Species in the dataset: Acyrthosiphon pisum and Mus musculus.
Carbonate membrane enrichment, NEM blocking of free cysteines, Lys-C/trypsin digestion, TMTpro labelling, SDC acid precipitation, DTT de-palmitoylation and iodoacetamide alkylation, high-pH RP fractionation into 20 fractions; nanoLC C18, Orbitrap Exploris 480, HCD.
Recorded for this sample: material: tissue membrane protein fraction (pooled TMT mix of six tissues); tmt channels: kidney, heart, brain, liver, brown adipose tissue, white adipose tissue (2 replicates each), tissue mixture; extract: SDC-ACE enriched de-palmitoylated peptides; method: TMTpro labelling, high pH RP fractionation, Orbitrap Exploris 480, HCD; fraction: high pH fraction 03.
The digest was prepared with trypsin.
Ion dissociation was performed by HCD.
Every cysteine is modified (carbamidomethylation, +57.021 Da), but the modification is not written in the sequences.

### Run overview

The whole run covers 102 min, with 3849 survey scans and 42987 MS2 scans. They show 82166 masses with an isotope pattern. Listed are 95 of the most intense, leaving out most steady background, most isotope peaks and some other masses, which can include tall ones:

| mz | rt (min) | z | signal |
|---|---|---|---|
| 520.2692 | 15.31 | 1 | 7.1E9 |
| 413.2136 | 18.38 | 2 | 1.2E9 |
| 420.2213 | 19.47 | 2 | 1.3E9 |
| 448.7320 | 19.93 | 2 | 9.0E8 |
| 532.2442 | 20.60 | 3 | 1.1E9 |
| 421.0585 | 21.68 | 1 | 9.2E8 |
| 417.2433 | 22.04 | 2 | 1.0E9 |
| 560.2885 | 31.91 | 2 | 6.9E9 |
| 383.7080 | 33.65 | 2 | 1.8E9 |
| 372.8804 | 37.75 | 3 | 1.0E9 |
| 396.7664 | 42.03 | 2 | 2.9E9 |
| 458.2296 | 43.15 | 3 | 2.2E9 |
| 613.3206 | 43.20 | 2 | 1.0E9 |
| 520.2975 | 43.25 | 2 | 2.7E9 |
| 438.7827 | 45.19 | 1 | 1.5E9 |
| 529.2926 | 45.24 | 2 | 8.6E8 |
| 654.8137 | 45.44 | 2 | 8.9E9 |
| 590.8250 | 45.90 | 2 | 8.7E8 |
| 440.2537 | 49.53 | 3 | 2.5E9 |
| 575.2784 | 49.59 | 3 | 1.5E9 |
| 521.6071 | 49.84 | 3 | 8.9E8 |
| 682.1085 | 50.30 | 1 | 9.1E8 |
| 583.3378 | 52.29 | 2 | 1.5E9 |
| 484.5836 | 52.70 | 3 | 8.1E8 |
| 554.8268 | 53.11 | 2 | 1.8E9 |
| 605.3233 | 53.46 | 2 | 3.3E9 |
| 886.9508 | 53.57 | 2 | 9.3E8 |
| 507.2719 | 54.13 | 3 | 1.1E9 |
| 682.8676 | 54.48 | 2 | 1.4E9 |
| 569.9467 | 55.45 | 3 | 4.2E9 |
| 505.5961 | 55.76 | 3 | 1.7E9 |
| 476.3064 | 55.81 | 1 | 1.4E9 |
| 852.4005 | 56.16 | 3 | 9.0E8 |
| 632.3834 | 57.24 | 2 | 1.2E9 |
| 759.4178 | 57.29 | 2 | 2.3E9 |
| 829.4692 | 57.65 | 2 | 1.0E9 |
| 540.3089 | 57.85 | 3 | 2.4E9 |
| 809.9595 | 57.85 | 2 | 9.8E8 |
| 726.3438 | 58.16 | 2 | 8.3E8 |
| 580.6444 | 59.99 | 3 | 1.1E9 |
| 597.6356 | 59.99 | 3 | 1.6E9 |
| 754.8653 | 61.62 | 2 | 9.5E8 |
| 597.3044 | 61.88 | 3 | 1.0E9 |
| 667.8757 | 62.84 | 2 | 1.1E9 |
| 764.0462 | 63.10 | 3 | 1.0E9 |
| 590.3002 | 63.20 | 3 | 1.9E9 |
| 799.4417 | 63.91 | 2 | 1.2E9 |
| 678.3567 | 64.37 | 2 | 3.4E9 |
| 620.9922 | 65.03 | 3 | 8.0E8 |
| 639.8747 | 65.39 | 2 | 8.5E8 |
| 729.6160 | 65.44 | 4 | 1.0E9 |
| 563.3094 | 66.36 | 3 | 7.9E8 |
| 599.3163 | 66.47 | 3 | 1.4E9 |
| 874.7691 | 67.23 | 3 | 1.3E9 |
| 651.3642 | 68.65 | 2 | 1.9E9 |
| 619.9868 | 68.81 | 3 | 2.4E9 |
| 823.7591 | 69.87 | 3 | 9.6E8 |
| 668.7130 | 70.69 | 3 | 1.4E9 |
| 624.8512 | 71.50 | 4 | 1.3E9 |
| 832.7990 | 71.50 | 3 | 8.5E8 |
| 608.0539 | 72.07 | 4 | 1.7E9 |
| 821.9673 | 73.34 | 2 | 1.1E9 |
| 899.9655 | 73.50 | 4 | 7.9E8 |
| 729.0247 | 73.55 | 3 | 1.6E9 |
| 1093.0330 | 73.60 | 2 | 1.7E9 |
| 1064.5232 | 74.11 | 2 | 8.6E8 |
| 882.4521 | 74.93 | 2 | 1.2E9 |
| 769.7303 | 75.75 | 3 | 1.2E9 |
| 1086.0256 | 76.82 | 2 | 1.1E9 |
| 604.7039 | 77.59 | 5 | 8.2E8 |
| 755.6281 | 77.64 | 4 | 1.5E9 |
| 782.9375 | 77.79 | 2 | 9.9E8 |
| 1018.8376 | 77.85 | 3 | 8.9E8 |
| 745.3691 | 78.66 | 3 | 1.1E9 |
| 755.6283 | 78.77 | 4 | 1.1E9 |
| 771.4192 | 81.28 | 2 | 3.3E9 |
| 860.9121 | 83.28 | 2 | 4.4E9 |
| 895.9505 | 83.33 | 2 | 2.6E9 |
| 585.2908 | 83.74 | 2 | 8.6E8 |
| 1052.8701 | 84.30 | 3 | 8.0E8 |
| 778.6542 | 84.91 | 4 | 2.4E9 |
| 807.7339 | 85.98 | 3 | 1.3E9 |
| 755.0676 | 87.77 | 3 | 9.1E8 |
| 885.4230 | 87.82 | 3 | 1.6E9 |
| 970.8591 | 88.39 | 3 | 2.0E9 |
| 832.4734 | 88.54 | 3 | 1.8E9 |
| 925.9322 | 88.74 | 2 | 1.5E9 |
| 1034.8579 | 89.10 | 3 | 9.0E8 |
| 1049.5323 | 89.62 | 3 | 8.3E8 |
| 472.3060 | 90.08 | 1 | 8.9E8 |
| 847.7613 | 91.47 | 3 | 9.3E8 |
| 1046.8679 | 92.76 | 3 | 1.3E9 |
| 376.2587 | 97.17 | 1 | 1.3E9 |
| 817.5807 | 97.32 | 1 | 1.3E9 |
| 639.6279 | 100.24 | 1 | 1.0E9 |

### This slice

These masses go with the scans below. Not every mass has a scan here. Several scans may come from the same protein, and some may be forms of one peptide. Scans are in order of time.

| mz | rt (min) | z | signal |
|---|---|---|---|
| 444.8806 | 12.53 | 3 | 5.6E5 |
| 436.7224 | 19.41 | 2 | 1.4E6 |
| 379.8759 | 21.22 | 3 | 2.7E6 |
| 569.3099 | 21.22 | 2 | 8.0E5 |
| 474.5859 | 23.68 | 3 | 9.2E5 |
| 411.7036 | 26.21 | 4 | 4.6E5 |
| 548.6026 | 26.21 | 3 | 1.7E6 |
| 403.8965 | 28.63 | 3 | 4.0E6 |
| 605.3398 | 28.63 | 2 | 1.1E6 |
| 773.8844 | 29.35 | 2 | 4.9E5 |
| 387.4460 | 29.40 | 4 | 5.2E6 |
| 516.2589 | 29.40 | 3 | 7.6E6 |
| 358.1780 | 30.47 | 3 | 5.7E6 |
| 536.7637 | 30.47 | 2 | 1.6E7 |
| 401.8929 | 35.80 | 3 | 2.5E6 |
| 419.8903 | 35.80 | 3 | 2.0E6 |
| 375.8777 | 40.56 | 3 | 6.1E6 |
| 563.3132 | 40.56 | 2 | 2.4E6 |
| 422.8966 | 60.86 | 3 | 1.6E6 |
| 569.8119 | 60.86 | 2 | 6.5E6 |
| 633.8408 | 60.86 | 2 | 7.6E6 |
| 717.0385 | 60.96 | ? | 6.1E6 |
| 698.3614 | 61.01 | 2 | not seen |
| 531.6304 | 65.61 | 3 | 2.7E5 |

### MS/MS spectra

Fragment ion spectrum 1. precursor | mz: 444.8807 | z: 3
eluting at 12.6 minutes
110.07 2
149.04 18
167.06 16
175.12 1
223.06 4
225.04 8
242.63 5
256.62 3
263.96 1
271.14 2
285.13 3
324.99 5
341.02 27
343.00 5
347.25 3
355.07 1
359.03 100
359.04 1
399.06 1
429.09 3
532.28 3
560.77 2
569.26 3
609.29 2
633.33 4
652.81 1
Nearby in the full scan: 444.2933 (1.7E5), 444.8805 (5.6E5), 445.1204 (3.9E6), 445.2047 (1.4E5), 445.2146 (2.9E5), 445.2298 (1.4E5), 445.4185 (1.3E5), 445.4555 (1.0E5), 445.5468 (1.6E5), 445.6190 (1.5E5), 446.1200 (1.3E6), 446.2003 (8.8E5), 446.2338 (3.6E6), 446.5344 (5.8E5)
Assignment: MRSHGMTGAQTR (90%)
From: Bridge-like lipid transfer protein family member 1 (Bltp1, A2AAE1)
Peaks accounted for:
  110.07 imm. H
  175.12 y1
  256.62 b4++
  285.13 b5++
  532.28 y5
  569.26 b5
  633.33 y6

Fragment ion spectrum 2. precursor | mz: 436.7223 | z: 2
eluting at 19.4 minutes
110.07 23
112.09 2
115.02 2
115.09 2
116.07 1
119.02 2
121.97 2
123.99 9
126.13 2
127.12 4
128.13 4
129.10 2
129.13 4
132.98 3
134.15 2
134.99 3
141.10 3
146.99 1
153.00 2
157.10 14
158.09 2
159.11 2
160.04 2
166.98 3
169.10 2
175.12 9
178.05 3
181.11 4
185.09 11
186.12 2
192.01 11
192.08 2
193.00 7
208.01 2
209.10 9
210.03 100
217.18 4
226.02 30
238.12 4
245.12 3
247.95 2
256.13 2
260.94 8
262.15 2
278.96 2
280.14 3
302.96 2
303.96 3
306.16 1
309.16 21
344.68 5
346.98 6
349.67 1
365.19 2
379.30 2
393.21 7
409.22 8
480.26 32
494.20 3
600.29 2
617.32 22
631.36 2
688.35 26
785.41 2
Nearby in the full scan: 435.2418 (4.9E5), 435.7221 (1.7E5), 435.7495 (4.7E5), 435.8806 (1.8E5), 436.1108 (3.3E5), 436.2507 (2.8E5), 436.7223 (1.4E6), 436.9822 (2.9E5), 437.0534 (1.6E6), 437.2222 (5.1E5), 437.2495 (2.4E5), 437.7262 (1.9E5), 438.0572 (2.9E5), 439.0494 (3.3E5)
Assignment: SPAHAFSR (99%)
From: Bridge-like lipid transfer protein family member 1 (Bltp1, A2AAE1)
Peaks accounted for:
  110.07 imm. H
  112.09 imm. R-NH3
  141.10 PA-CO internal
  157.10 a2
  158.09 y1-NH3
  169.10 PA internal
  175.12 y1
  181.11 AH-CO internal
  185.09 b2
  209.10 AH internal
  238.12 b3-H2O
  245.12 y2-NH3
  256.13 b3
  262.15 y2
  280.14 AHA internal
  306.16 PAH internal
  309.16 y5++
  344.68 y6++
  393.21 y7++
  409.22 y3
  480.26 y4
  600.29 y5-NH3
  617.32 y5
  688.35 y6
  785.41 y7

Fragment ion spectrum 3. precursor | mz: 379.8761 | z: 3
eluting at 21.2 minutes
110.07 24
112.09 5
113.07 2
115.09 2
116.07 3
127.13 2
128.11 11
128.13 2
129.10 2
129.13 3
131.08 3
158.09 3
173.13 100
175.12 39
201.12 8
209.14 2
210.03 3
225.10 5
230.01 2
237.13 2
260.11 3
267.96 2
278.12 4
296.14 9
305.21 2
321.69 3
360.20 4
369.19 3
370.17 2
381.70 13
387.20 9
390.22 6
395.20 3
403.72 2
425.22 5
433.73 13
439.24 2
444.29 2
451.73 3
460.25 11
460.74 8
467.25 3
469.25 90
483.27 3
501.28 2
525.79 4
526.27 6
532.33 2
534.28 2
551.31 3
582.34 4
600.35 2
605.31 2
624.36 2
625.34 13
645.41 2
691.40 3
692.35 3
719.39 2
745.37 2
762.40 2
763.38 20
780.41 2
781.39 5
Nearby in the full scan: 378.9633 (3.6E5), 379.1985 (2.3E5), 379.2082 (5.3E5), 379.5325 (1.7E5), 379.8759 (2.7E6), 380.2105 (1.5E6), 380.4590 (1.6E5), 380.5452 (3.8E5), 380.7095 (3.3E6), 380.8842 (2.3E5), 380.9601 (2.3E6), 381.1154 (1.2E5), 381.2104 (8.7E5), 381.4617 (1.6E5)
Assignment: SIASHVRPDR (99%)
From: ATP-dependent RNA helicase DDX42 (Ddx42, Q810A7)
Peaks accounted for:
  110.07 imm. H
  112.09 imm. R-NH3
  158.09 y1-NH3
  173.13 a2
  175.12 y1
  201.12 b2
  209.14 HV-CO internal
  225.10 SH internal
  237.13 HV internal
  278.12 ASH-H2O internal
  296.14 ASH internal
  321.69 y5++
  369.19 y3-H2O
  370.17 y3-NH3
  381.70 y6-NH3++
  387.20 y3
  390.22 y6++
  395.20 ASHV internal
  425.22 y7-NH3++
  433.73 y7++
  460.25 y8-H2O++
  460.74 y8-NH3++
  469.25 y8++
  525.79 y9++
  526.27 y4-NH3
  624.36 y5-H2O
  625.34 y5-NH3
  762.40 y6-NH3

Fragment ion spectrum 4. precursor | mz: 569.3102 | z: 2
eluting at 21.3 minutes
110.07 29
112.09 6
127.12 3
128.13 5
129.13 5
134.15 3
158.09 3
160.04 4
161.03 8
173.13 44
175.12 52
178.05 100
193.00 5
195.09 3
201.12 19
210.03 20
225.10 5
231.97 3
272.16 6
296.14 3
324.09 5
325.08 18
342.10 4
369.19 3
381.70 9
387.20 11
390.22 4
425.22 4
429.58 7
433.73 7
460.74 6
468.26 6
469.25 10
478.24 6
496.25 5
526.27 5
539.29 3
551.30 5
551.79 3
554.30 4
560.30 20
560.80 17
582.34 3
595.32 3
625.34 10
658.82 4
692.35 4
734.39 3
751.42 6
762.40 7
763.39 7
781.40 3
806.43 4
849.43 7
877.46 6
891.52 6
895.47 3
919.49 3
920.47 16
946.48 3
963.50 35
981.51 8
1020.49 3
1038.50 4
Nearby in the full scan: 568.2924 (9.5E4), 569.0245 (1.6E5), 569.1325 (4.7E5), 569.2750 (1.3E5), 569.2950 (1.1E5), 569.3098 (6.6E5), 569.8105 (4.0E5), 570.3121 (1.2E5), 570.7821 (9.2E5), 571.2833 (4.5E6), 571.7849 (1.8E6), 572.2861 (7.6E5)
The same neutral mass as scan 3, in a different charge state and at about the same time. Recurring here: scan 3's b2, y1, y3, y6++, y7++ and y8++.
Assignment: SIASHVRPDR (99%)
From: ATP-dependent RNA helicase DDX42 (Ddx42, Q810A7)
Peaks accounted for:
  110.07 imm. H
  112.09 imm. R-NH3
  158.09 y1-NH3
  173.13 a2
  175.12 y1
  201.12 b2
  225.10 SH internal
  272.16 b3
  296.14 ASH internal
  369.19 y3-H2O
  381.70 y6-NH3++
  387.20 y3
  390.22 y6++
  425.22 y7-NH3++
  433.73 y7++
  460.74 y8-NH3++
  468.26 a5
  469.25 y8++
  478.24 b5-H2O
  496.25 b5
  526.27 y4-NH3
  560.30 precursor-H2O++
  560.80 precursor-NH3++
  595.32 b6
  625.34 y5-NH3
  734.39 b7-NH3
  751.42 b7
  762.40 y6-NH3
  849.43 y7-NH3
  919.49 y8-H2O
  920.47 y8-NH3
  946.48 b9-NH3
  963.50 b9

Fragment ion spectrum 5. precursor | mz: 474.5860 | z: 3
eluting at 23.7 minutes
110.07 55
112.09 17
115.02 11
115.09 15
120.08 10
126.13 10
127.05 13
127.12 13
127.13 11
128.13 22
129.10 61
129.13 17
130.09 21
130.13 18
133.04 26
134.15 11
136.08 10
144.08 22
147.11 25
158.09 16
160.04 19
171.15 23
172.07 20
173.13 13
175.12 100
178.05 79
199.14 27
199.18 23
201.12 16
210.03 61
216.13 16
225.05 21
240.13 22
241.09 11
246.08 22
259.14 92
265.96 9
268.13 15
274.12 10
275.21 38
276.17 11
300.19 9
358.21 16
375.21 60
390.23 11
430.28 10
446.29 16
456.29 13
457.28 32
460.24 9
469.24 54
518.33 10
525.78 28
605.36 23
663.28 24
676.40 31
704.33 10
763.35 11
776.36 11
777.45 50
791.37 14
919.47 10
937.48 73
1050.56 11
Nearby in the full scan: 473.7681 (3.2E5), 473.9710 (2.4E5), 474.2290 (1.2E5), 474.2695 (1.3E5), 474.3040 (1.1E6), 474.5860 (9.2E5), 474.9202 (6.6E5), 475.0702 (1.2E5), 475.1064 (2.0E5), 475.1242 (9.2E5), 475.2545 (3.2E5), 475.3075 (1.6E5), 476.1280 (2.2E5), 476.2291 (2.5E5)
Assignment: NGSLICTASKDKK (99%)
From: Coronin-1C (Coro1c, Q9WUM4)
Peaks accounted for:
  129.10 y1-H2O
  130.09 y1-NH3
  133.04 imm. C(cam)
  144.08 a2
  147.11 y1
  172.07 b2
  241.09 b3-H2O
  275.21 y2
  390.23 y3
  460.24 y8-H2O++
  469.24 y8++
  518.33 y4
  525.78 y9++
  605.36 y5
  676.40 y6
  777.45 y7
  919.47 y8-H2O
  937.48 y8
  1050.56 y9

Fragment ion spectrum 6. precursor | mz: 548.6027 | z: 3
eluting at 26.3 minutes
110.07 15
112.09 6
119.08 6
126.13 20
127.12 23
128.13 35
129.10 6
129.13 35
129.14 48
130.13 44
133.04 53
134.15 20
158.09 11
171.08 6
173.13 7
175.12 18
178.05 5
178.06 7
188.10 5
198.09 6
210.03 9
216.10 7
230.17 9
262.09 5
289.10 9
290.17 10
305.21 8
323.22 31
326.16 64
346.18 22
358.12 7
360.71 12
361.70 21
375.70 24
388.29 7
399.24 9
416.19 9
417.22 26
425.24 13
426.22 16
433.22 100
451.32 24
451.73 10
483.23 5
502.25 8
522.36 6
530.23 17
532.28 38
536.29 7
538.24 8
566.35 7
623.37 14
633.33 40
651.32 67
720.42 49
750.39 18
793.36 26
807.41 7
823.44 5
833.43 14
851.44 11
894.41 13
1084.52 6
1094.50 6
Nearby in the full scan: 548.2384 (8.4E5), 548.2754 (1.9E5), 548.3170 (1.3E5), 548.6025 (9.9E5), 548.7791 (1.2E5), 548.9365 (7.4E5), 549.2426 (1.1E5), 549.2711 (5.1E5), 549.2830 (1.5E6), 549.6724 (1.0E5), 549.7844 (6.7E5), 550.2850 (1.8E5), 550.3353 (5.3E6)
Assignment: LERHDVTCTVSGGGR (99%)
From: Small ribosomal subunit protein uS9m (Mrps9, Q9D7N3)
Peaks accounted for:
  110.07 imm. H
  112.09 imm. R-NH3
  133.04 imm. C(cam)
  158.09 y1-NH3
  175.12 y1
  262.09 TC internal
  326.16 b5++
  346.18 y4
  375.70 b6++
  399.24 b3
  416.19 y5-NH3
  417.22 b7-H2O++
  426.22 b7++
  433.22 y5
  532.28 y6
  536.29 b4
  538.24 ERHD internal
  633.33 y7
  651.32 b5
  750.39 b6
  793.36 y8
  823.44 a7
  833.43 b7-H2O
  851.44 b7
  894.41 y9
  1094.50 b9-H2O

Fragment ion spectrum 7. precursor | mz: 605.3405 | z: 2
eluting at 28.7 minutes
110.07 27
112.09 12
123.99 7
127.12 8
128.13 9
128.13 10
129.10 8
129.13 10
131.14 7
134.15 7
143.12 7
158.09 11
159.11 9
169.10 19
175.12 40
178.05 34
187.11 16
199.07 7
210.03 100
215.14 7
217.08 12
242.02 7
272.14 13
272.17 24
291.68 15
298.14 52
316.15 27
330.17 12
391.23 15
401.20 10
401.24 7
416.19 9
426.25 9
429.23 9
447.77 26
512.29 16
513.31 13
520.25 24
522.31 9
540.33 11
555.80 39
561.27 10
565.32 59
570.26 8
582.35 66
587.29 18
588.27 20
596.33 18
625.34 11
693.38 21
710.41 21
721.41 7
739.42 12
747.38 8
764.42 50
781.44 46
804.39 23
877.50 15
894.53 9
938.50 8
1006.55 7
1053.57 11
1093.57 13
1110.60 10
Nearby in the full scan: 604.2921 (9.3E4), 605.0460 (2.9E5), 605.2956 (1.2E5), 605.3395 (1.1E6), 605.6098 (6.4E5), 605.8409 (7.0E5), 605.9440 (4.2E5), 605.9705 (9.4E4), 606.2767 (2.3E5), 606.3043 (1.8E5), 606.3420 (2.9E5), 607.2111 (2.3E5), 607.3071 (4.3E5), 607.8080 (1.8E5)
Assignment: VSEIAQPGRPR (99%)
From: Bridge-like lipid transfer protein family member 1 (Bltp1, A2AAE1)
Peaks accounted for:
  112.09 imm. R-NH3
  158.09 y1-NH3
  159.11 a2
  169.10 b2-H2O
  175.12 y1
  187.11 b2
  199.07 SE-H2O internal
  217.08 SE internal
  272.17 y2
  291.68 y5++
  298.14 b3-H2O
  316.15 b3
  330.17 SEI internal
  391.23 y7++
  401.20 SEIA internal
  401.24 a4
  429.23 b4
  447.77 y8++
  512.29 y9++
  555.80 y10++
  565.32 y5-NH3
  582.35 y5
  596.33 precursor-H2O++
  693.38 y6-NH3
  710.41 y6
  764.42 y7-NH3
  781.44 y7
  877.50 y8-NH3
  894.53 y8
  938.50 b9
  1006.55 y9-NH3
  1093.57 y10-NH3
  1110.60 y10

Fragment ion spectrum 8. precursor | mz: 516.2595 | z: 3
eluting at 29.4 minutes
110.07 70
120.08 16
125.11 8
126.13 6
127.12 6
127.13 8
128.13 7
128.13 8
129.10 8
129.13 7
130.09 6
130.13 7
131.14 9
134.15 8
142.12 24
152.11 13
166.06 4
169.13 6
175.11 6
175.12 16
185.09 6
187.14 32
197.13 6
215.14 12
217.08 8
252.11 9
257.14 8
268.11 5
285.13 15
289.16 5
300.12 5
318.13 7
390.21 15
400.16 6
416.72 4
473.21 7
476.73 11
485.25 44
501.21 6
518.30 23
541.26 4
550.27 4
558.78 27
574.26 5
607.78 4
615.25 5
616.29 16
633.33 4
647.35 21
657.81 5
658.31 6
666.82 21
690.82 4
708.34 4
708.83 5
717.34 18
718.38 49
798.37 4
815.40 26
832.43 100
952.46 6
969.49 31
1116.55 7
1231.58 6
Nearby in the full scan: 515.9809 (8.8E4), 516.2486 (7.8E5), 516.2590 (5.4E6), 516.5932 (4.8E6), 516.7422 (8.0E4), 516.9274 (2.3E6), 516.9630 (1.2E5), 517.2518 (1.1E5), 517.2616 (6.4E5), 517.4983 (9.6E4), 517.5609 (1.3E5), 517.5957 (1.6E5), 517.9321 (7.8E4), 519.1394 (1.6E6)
Assignment: LTTDFHNAEKTNR (99%)
From: Transferrin receptor protein 1 (Tfrc, Q62351)
Peaks accounted for:
  110.07 imm. H
  120.08 imm. F
  175.12 y1
  187.14 a2
  197.13 b2-H2O
  215.14 b2
  217.08 TD internal
  252.11 HN internal
  257.14 FH-CO internal
  285.13 FH internal
  289.16 y2
  300.12 TTD-H2O internal
  318.13 TTD internal
  390.21 y3
  400.16 DFH internal
  416.72 y7++
  476.73 y8-NH3++
  485.25 y8++
  501.21 TDFH internal
  518.30 y4
  550.27 y9-NH3++
  558.78 y9++
  607.78 y10-NH3++
  616.29 y10++
  647.35 y5
  657.81 y11-H2O++
  658.31 y11-NH3++
  666.82 y11++
  708.34 y12-H2O++
  708.83 y12-NH3++
  717.34 y12++
  718.38 y6
  815.40 y7-NH3
  832.43 y7
  952.46 y8-NH3
  969.49 y8
  1116.55 y9
  1231.58 y10

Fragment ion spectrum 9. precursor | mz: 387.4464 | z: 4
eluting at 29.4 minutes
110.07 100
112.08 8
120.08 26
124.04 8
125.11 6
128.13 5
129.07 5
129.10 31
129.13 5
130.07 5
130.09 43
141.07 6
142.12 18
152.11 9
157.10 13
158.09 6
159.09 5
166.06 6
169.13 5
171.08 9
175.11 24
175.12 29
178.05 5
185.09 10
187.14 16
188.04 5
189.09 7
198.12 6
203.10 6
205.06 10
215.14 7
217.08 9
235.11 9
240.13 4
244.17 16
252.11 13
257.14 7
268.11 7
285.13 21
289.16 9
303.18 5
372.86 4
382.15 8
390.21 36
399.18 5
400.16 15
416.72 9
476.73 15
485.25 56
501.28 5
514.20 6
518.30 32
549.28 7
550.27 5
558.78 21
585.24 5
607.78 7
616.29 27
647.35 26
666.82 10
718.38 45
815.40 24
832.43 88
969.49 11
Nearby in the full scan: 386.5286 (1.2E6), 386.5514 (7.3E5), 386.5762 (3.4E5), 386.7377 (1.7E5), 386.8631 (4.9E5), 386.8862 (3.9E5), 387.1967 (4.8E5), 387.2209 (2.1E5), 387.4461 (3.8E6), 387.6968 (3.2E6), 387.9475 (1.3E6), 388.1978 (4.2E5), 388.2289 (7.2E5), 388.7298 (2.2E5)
The same neutral mass as scan 8, in a different charge state and at about the same time. Recurring here: that scan's y6, y7, y7++, y8, y8++, y9++, y10++ and y11++.
Assignment: LTTDFHNAEKTNR (99%)
From: Transferrin receptor protein 1 (Tfrc, Q62351)
Peaks accounted for:
  110.07 imm. H
  120.08 imm. F
  158.09 y1-NH3
  175.11 TT-CO internal
  175.12 y1
  185.09 TT-H2O internal
  187.14 a2
  189.09 TD-CO internal
  203.10 TT internal
  215.14 b2
  217.08 TD internal
  240.13 y6+++
  252.11 HN internal
  257.14 FH-CO internal
  285.13 FH internal
  289.16 y2
  372.86 y9+++
  390.21 y3
  399.18 FHN internal
  400.16 DFH internal
  416.72 y7++
  476.73 y8-NH3++
  485.25 y8++
  501.28 y4-NH3
  514.20 DFHN internal
  518.30 y4
  550.27 y9-NH3++
  558.78 y9++
  607.78 y10-NH3++
  616.29 y10++
  647.35 y5
  666.82 y11++
  718.38 y6
  815.40 y7-NH3
  832.43 y7
  969.49 y8

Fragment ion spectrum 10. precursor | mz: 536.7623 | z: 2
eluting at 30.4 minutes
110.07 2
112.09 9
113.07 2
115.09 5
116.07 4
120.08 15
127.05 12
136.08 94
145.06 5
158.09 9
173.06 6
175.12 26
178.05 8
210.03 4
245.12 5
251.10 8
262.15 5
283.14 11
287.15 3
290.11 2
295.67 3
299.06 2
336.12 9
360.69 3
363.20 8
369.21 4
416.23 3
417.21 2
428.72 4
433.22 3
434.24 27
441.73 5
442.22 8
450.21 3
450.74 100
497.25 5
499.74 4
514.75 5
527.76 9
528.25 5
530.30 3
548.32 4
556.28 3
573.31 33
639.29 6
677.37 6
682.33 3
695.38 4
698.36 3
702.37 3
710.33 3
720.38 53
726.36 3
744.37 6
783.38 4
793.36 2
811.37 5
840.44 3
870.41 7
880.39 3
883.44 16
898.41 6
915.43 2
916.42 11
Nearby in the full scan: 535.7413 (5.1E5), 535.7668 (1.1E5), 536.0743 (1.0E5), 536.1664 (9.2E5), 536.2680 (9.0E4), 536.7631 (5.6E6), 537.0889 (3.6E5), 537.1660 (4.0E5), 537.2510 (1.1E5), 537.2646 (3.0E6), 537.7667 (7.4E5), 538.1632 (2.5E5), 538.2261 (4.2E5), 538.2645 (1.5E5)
Assignment: GDYFRATSR (99%)
From: Transferrin receptor protein 1 (Tfrc, Q62351)
Peaks accounted for:
  112.09 imm. R-NH3
  120.08 imm. F
  136.08 imm. Y
  145.06 a2
  158.09 y1-NH3
  173.06 b2
  175.12 y1
  245.12 y2-NH3
  262.15 y2
  295.67 y5++
  336.12 b3
  360.69 y6-NH3++
  363.20 y3
  369.21 y6++
  416.23 y4-H2O
  417.21 y4-NH3
  434.24 y4
  441.73 y7-H2O++
  442.22 y7-NH3++
  450.74 y7++
  499.74 y8-NH3++
  527.76 precursor-H2O++
  528.25 precursor-NH3++
  573.31 y5-NH3
  639.29 b5
  682.33 a6
  710.33 b6
  720.38 y6-NH3
  783.38 a7
  793.36 b7-H2O
  811.37 b7
  870.41 a8
  880.39 b8-H2O
  883.44 y7-NH3
  898.41 b8

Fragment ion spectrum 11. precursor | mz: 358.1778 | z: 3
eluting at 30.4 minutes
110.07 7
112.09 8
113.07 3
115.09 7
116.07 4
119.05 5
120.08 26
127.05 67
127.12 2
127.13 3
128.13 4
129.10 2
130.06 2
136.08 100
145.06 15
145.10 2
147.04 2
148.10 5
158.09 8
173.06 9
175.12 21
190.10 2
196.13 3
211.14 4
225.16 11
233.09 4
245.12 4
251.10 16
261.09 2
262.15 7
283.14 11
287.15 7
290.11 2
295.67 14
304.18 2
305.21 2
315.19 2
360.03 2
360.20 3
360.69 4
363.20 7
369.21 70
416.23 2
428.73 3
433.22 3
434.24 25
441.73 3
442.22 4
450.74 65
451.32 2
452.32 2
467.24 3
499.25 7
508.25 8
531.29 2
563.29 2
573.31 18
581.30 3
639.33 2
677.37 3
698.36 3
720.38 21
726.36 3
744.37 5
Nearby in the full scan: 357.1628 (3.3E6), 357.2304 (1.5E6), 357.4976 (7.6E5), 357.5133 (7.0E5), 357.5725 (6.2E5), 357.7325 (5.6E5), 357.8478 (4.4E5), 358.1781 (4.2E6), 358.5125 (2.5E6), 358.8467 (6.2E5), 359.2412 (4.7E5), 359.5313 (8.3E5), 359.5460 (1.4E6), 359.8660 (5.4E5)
The same neutral mass as scan 10, at another charge and at about the same time. Shared peaks include scan 10's b2, y1, y2, y3, y4, y5++, y6++ and y7++.
Assignment: GDYFRATSR (99%)
From: Transferrin receptor protein 1 (Tfrc, Q62351)
Peaks accounted for:
  112.09 imm. R-NH3
  120.08 imm. F
  136.08 imm. Y
  145.06 a2
  158.09 y1-NH3
  173.06 b2
  175.12 y1
  245.12 y2-NH3
  262.15 y2
  295.67 y5++
  304.18 FR internal
  360.20 y6-H2O++
  360.69 y6-NH3++
  363.20 y3
  369.21 y6++
  416.23 y4-H2O
  434.24 y4
  441.73 y7-H2O++
  442.22 y7-NH3++
  450.74 y7++
  467.24 YFR internal
  499.25 y8-H2O++
  508.25 y8++
  573.31 y5-NH3
  720.38 y6-NH3

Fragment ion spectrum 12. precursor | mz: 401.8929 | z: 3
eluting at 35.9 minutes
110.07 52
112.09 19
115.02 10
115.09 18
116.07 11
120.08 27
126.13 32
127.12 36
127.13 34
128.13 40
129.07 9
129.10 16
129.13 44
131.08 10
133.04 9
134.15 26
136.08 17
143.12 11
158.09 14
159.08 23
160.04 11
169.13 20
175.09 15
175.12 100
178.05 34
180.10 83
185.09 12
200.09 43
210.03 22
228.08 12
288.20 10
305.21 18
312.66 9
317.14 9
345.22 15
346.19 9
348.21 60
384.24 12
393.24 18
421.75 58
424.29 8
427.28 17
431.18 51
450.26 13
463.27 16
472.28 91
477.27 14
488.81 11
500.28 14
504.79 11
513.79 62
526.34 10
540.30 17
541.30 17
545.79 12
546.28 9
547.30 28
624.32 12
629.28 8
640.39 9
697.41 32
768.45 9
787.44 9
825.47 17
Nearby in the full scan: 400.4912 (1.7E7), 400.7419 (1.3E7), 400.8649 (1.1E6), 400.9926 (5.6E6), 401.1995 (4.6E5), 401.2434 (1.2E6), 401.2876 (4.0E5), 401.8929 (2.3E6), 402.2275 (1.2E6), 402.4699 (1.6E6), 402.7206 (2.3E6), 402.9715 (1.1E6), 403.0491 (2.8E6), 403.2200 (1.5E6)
Assignment: LM(+15.99)TGAGNVLRR (99%)
From: Sodium/calcium exchanger 2 (Slc8a2, Q8K596)
Peaks accounted for:
  112.09 imm. R-NH3
  158.09 y1-NH3
  175.12 y1
  393.24 y7++
  421.75 y8++
  427.28 y3-NH3
  463.27 y9-H2O++
  472.28 y9++
  513.79 y10-CH4SO++
  526.34 y4-NH3
  545.79 y10++
  640.39 y5-NH3
  697.41 y6-NH3
  768.45 y7-NH3
  825.47 y8-NH3

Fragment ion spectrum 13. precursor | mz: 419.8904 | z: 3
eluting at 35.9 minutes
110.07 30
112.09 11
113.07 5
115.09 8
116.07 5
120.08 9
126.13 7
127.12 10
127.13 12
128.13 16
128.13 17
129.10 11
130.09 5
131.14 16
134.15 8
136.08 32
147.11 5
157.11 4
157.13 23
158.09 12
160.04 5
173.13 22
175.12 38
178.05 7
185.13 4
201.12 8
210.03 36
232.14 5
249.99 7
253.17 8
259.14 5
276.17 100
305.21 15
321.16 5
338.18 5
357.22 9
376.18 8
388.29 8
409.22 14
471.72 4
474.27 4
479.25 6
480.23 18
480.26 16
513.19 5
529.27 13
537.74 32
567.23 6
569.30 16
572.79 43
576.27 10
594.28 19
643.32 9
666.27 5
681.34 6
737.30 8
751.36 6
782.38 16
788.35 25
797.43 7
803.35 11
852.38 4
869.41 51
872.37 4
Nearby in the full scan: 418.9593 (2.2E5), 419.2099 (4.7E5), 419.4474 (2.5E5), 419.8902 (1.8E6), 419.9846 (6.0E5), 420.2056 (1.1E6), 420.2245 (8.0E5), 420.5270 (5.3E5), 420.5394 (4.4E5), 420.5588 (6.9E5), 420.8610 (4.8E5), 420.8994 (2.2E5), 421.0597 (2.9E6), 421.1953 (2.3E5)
Assignment: LSLRPDNADTR (99%)
From: 5-taurinomethyluridine-[tRNA] synthase subunit MTO1, mitochondrial (Mto1, Q923Z3)
Peaks accounted for:
  112.09 imm. R-NH3
  157.11 y1-H2O
  158.09 y1-NH3
  173.13 a2
  175.12 y1
  201.12 b2
  259.14 y2-NH3
  276.17 y2
  357.22 SLR internal
  513.19 PDNAD internal
  529.27 y9++
  572.79 y10++
  576.27 y5
  788.35 y7
Apparently also in the isolation window: ALDRCYAAYR, 3+, precursor 420.21. Ions: b2 185.13, y2 338.18, y3 409.22, y4 480.26, y5 643.32, y6 803.35

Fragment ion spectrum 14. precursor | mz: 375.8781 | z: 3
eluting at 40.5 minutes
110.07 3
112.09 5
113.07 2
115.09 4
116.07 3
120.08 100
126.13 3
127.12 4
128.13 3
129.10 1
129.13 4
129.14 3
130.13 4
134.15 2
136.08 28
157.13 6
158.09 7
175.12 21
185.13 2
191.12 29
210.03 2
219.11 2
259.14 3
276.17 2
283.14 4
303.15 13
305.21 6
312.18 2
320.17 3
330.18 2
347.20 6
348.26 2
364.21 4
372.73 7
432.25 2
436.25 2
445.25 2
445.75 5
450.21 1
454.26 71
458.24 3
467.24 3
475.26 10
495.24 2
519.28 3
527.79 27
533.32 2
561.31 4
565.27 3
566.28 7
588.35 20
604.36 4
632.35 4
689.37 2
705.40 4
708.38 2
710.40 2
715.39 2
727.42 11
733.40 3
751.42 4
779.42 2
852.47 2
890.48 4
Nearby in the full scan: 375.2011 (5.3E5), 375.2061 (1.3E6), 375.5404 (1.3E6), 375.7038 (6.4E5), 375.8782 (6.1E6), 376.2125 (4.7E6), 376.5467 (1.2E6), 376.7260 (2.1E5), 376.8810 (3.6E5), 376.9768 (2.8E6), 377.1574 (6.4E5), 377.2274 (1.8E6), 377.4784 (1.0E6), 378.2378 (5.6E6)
Assignment: AFYRIQATR (99%)
From: Sodium/calcium exchanger 2 (Slc8a2, Q8K596) (or a close relative)
Peaks accounted for:
  112.09 imm. R-NH3
  120.08 imm. F
  136.08 imm. Y
  158.09 y1-NH3
  175.12 y1
  191.12 a2
  219.11 b2
  259.14 y2-NH3
  276.17 y2
  320.17 YR internal
  330.18 y3-NH3
  347.20 y3
  364.21 y6-NH3++
  372.73 y6++
  445.25 y7-H2O++
  445.75 y7-NH3++
  454.26 y7++
  458.24 y4-NH3
  467.24 FYR internal
  475.26 y4
  519.28 y8-NH3++
  527.79 y8++
  561.31 YRIQ internal
  588.35 y5
  727.42 y6-NH3
  779.42 b6
  890.48 y7-NH3

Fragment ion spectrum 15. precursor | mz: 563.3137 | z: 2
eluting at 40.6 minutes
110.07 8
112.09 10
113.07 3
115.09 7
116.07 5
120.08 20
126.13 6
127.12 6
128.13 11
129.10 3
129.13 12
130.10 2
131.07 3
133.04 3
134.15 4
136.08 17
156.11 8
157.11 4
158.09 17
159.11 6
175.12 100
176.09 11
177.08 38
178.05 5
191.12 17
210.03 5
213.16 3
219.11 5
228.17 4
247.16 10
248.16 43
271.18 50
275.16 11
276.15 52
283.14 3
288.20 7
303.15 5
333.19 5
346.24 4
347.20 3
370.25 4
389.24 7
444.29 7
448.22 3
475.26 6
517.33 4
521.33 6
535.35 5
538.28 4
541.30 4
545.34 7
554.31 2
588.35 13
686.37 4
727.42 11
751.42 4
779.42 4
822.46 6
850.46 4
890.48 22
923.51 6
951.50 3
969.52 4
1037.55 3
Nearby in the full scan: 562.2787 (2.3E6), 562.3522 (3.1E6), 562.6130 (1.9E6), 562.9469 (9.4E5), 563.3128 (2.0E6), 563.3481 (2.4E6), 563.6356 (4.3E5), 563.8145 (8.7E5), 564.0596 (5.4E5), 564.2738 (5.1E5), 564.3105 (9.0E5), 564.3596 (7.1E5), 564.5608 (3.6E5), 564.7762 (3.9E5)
Same neutral mass as scan 14, at another charge and at about the same time. Shared peaks include that scan's b2, b6, y1, y3, y4 and y5.
Assignment: AFYRIQATR (99%)
From: Sodium/calcium exchanger 2 (Slc8a2, Q8K596) (or a close relative)
Peaks accounted for:
  112.09 imm. R-NH3
  120.08 imm. F
  136.08 imm. Y
  157.11 y1-H2O
  158.09 y1-NH3
  175.12 y1
  191.12 a2
  219.11 b2
  347.20 y3
  475.26 y4
  538.28 b4
  554.31 precursor-H2O++
  588.35 y5
  727.42 y6-NH3
  779.42 b6
  822.46 a7
  850.46 b7
  890.48 y7-NH3
  923.51 a8
  951.50 b8
  1037.55 y8-NH3

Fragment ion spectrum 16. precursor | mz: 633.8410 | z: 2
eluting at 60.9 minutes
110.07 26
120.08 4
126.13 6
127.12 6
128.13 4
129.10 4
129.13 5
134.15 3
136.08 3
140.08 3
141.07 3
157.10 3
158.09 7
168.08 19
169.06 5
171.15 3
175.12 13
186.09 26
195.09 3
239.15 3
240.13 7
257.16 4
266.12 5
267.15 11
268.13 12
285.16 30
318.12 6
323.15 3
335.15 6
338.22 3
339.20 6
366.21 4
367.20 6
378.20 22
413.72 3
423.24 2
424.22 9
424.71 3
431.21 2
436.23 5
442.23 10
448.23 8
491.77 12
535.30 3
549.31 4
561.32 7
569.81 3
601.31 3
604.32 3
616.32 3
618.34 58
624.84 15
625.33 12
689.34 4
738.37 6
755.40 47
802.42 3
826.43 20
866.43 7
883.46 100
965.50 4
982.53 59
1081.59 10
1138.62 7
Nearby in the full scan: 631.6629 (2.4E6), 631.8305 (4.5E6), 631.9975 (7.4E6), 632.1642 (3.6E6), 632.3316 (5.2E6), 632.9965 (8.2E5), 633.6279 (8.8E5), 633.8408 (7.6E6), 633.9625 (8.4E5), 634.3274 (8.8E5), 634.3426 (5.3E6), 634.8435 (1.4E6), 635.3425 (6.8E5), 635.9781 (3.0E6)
Assignment: QGVVGAHGLLCR (99%)
From: Glyoxylate reductase/hydroxypyruvate reductase (Grhpr, Q91Z53)
Peaks accounted for:
  110.07 imm. H
  129.10 GV-CO internal
  157.10 GV internal
  158.09 a2
  168.08 b2-H2O
  169.06 b2-NH3
  175.12 y1
  186.09 b2
  195.09 HG internal
  257.16 a3
  266.12 GAH internal
  267.15 b3-H2O
  268.13 b3-NH3
  285.16 b3
  318.12 y2-NH3
  323.15 GAHG internal
  335.15 y2
  366.21 b4-H2O
  367.20 b4-NH3
  378.20 y6++
  413.72 y7++
  423.24 b5-H2O
  424.22 b5-NH3
  431.21 y3-NH3
  442.23 y8++
  448.23 y3
  491.77 y9++
  561.32 y4
  569.81 y11++
  601.31 y5-NH3
  618.34 y5
  624.84 precursor-H2O++
  625.33 precursor-NH3++
  689.34 b8-NH3
  738.37 y6-NH3
  755.40 y6
  802.42 b9-NH3
  826.43 y7
  866.43 y8-NH3
  883.46 y8
  965.50 y9-NH3
  982.53 y9
  1081.59 y10
  1138.62 y11

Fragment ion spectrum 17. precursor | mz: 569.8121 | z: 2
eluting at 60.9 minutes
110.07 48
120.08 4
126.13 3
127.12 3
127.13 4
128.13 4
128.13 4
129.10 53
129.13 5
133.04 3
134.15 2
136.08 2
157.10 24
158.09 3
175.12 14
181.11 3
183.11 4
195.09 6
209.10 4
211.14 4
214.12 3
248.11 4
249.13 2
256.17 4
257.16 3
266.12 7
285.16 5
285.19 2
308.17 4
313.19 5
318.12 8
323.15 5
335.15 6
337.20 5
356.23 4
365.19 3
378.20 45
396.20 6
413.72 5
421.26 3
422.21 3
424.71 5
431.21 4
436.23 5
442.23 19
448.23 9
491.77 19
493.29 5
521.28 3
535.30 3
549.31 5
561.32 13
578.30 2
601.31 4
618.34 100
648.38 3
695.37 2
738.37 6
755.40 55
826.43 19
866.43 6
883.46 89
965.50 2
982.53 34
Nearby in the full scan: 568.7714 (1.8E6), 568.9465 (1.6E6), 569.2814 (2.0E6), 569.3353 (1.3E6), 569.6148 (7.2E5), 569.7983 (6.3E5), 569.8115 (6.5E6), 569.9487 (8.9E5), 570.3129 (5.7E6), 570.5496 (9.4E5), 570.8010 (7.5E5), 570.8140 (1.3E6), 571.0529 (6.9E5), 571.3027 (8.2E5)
Relative to scan 16, the neutral mass is about 128.06 Da lighter. The two peak together, so the shorter may have broken off the longer in the ion source. The peaks in common include that scan's y6, y6++, y7, y7++, y8, y8++, y9 and y9++. Shifted by that mass: that scan's b3 to 157.10 (b2 here).
Assignment: GVVGAHGLLCR (99%)
From: Glyoxylate reductase/hydroxypyruvate reductase (Grhpr, Q91Z53)
Peaks accounted for:
  110.07 imm. H
  129.10 a2
  133.04 imm. C(cam)
  157.10 b2
  158.09 y1-NH3
  175.12 y1
  181.11 AH-CO internal
  195.09 HG internal
  209.10 AH internal
  256.17 b3
  266.12 GAH internal
  285.19 a4
  308.17 HGL internal
  313.19 b4
  318.12 y2-NH3
  323.15 GAHG internal
  335.15 y2
  365.19 VGAH internal
  378.20 y6++
  413.72 y7++
  421.26 HGLL internal
  431.21 y3-NH3
  442.23 y8++
  448.23 y3
  491.77 y9++
  493.29 a6
  521.28 b6
  561.32 y4
  578.30 b7
  601.31 y5-NH3
  618.34 y5
  738.37 y6-NH3
  755.40 y6
  826.43 y7
  866.43 y8-NH3
  883.46 y8
  965.50 y9-NH3
  982.53 y9

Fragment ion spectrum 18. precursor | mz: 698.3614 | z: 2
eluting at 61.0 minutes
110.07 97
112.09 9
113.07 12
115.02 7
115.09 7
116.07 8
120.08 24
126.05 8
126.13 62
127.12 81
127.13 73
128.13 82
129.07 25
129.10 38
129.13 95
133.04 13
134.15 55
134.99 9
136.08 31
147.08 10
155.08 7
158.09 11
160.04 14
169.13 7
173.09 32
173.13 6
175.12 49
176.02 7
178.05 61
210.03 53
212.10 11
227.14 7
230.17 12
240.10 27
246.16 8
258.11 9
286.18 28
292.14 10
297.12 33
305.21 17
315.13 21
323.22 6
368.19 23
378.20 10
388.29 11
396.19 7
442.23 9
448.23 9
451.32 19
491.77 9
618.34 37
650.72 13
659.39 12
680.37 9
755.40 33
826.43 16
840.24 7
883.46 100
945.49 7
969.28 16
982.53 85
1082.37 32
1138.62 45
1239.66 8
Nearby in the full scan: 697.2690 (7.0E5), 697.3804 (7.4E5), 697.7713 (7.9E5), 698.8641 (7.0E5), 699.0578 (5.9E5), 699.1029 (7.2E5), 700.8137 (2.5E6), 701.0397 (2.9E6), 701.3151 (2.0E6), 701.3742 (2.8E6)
Relative to scan 16, the neutral mass is about 129.04 Da heavier. Shared peaks include that scan's y6, y6++, y7, y8, y8++, y9, y9++ and y11. Shifted by that mass: scan 16's b2 to 315.13 (b3 here).
Assignment: EQGVVGAHGLLCR (99%)
From: Glyoxylate reductase/hydroxypyruvate reductase (Grhpr, Q91Z53)
Peaks accounted for:
  110.07 imm. H
  112.09 imm. R-NH3
  133.04 imm. C(cam)
  158.09 y1-NH3
  175.12 y1
  240.10 b2-H2O
  258.11 b2
  297.12 b3-H2O
  315.13 b3
  378.20 y6++
  396.19 b4-H2O
  442.23 y8++
  448.23 y3
  491.77 y9++
  618.34 y5
  755.40 y6
  826.43 y7
  883.46 y8
  982.53 y9
  1138.62 y11

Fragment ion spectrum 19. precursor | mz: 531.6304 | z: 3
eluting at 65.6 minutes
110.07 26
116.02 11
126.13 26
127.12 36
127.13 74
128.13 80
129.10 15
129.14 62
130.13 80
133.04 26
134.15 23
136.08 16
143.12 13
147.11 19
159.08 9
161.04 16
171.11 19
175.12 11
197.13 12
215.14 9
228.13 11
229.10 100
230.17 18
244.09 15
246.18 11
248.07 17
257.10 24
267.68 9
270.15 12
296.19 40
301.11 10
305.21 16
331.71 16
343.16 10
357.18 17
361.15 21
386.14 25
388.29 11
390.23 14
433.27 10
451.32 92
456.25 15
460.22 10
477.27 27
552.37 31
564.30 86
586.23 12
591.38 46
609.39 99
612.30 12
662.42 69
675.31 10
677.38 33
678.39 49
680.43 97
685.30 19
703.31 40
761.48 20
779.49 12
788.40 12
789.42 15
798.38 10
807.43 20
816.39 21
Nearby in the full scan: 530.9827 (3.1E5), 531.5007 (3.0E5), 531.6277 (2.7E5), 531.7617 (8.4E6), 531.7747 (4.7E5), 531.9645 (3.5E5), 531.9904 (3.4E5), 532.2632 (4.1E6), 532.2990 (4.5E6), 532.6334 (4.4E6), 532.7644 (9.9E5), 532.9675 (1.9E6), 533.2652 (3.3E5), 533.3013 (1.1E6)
Assignment: no confident match

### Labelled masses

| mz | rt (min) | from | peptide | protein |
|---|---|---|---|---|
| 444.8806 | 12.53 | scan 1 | MRSHGMTGAQTR | Bltp1 |
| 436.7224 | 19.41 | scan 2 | SPAHAFSR | Bltp1 |
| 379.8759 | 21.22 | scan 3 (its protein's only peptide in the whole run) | SIASHVRPDR | Ddx42 (rests on one peptide) |
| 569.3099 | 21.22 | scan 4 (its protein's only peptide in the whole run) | SIASHVRPDR | Ddx42 (rests on one peptide) |
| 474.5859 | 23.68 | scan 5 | NGSLICTASKDKK | Coro1c |
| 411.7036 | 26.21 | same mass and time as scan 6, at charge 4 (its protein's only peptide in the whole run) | LERHDVTCTVSGGGR | Mrps9 (rests on one peptide) |
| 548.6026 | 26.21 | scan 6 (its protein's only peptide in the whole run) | LERHDVTCTVSGGGR | Mrps9 (rests on one peptide) |
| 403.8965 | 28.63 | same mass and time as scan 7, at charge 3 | VSEIAQPGRPR | Bltp1 |
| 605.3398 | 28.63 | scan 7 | VSEIAQPGRPR | Bltp1 |
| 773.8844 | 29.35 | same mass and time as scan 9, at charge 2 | LTTDFHNAEKTNR | Tfrc |
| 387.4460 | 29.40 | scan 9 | LTTDFHNAEKTNR | Tfrc |
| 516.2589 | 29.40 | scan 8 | LTTDFHNAEKTNR | Tfrc |
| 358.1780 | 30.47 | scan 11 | GDYFRATSR | Tfrc |
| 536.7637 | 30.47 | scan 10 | GDYFRATSR | Tfrc |
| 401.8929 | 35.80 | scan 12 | LM(+15.99)TGAGNVLRR | Slc8a2 |
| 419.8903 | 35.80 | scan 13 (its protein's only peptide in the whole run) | LSLRPDNADTR | Mto1 (rests on one peptide) |
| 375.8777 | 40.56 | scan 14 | AFYRIQATR | Slc8a2 (or a close relative) |
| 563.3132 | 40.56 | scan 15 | AFYRIQATR | Slc8a2 (or a close relative) |
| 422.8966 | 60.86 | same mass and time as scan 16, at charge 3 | QGVVGAHGLLCR | Grhpr |
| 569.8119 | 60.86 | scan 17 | GVVGAHGLLCR | Grhpr |
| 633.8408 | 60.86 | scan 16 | QGVVGAHGLLCR | Grhpr |
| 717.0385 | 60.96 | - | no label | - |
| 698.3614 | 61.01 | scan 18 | EQGVVGAHGLLCR | Grhpr |
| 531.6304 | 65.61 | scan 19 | no label | - |

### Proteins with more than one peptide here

- Scans 1, 2 and 7: 3 peptides of Bridge-like lipid transfer protein family member 1 (Bltp1, A2AAE1). These scans cover residues 368-378, 2018-2025 and 3006-3017 of its 5005 residues.
- Scans 8, 9, 10 and 11: 2 peptides of Transferrin receptor protein 1 (Tfrc, Q62351). These scans cover residues 650-671 of its 763 residues.
- Scans 12, 14 and 15: 2 peptides of Sodium/calcium exchanger 2 (Slc8a2, Q8K596). These scans cover residues 351-370 of its 921 residues. 1 of the peptides could also come from a close relative.
- Scans 16, 17 and 18: 3 peptides of Glyoxylate reductase/hydroxypyruvate reductase (Grhpr, Q91Z53). These scans cover residues 46-58 of its 328 residues.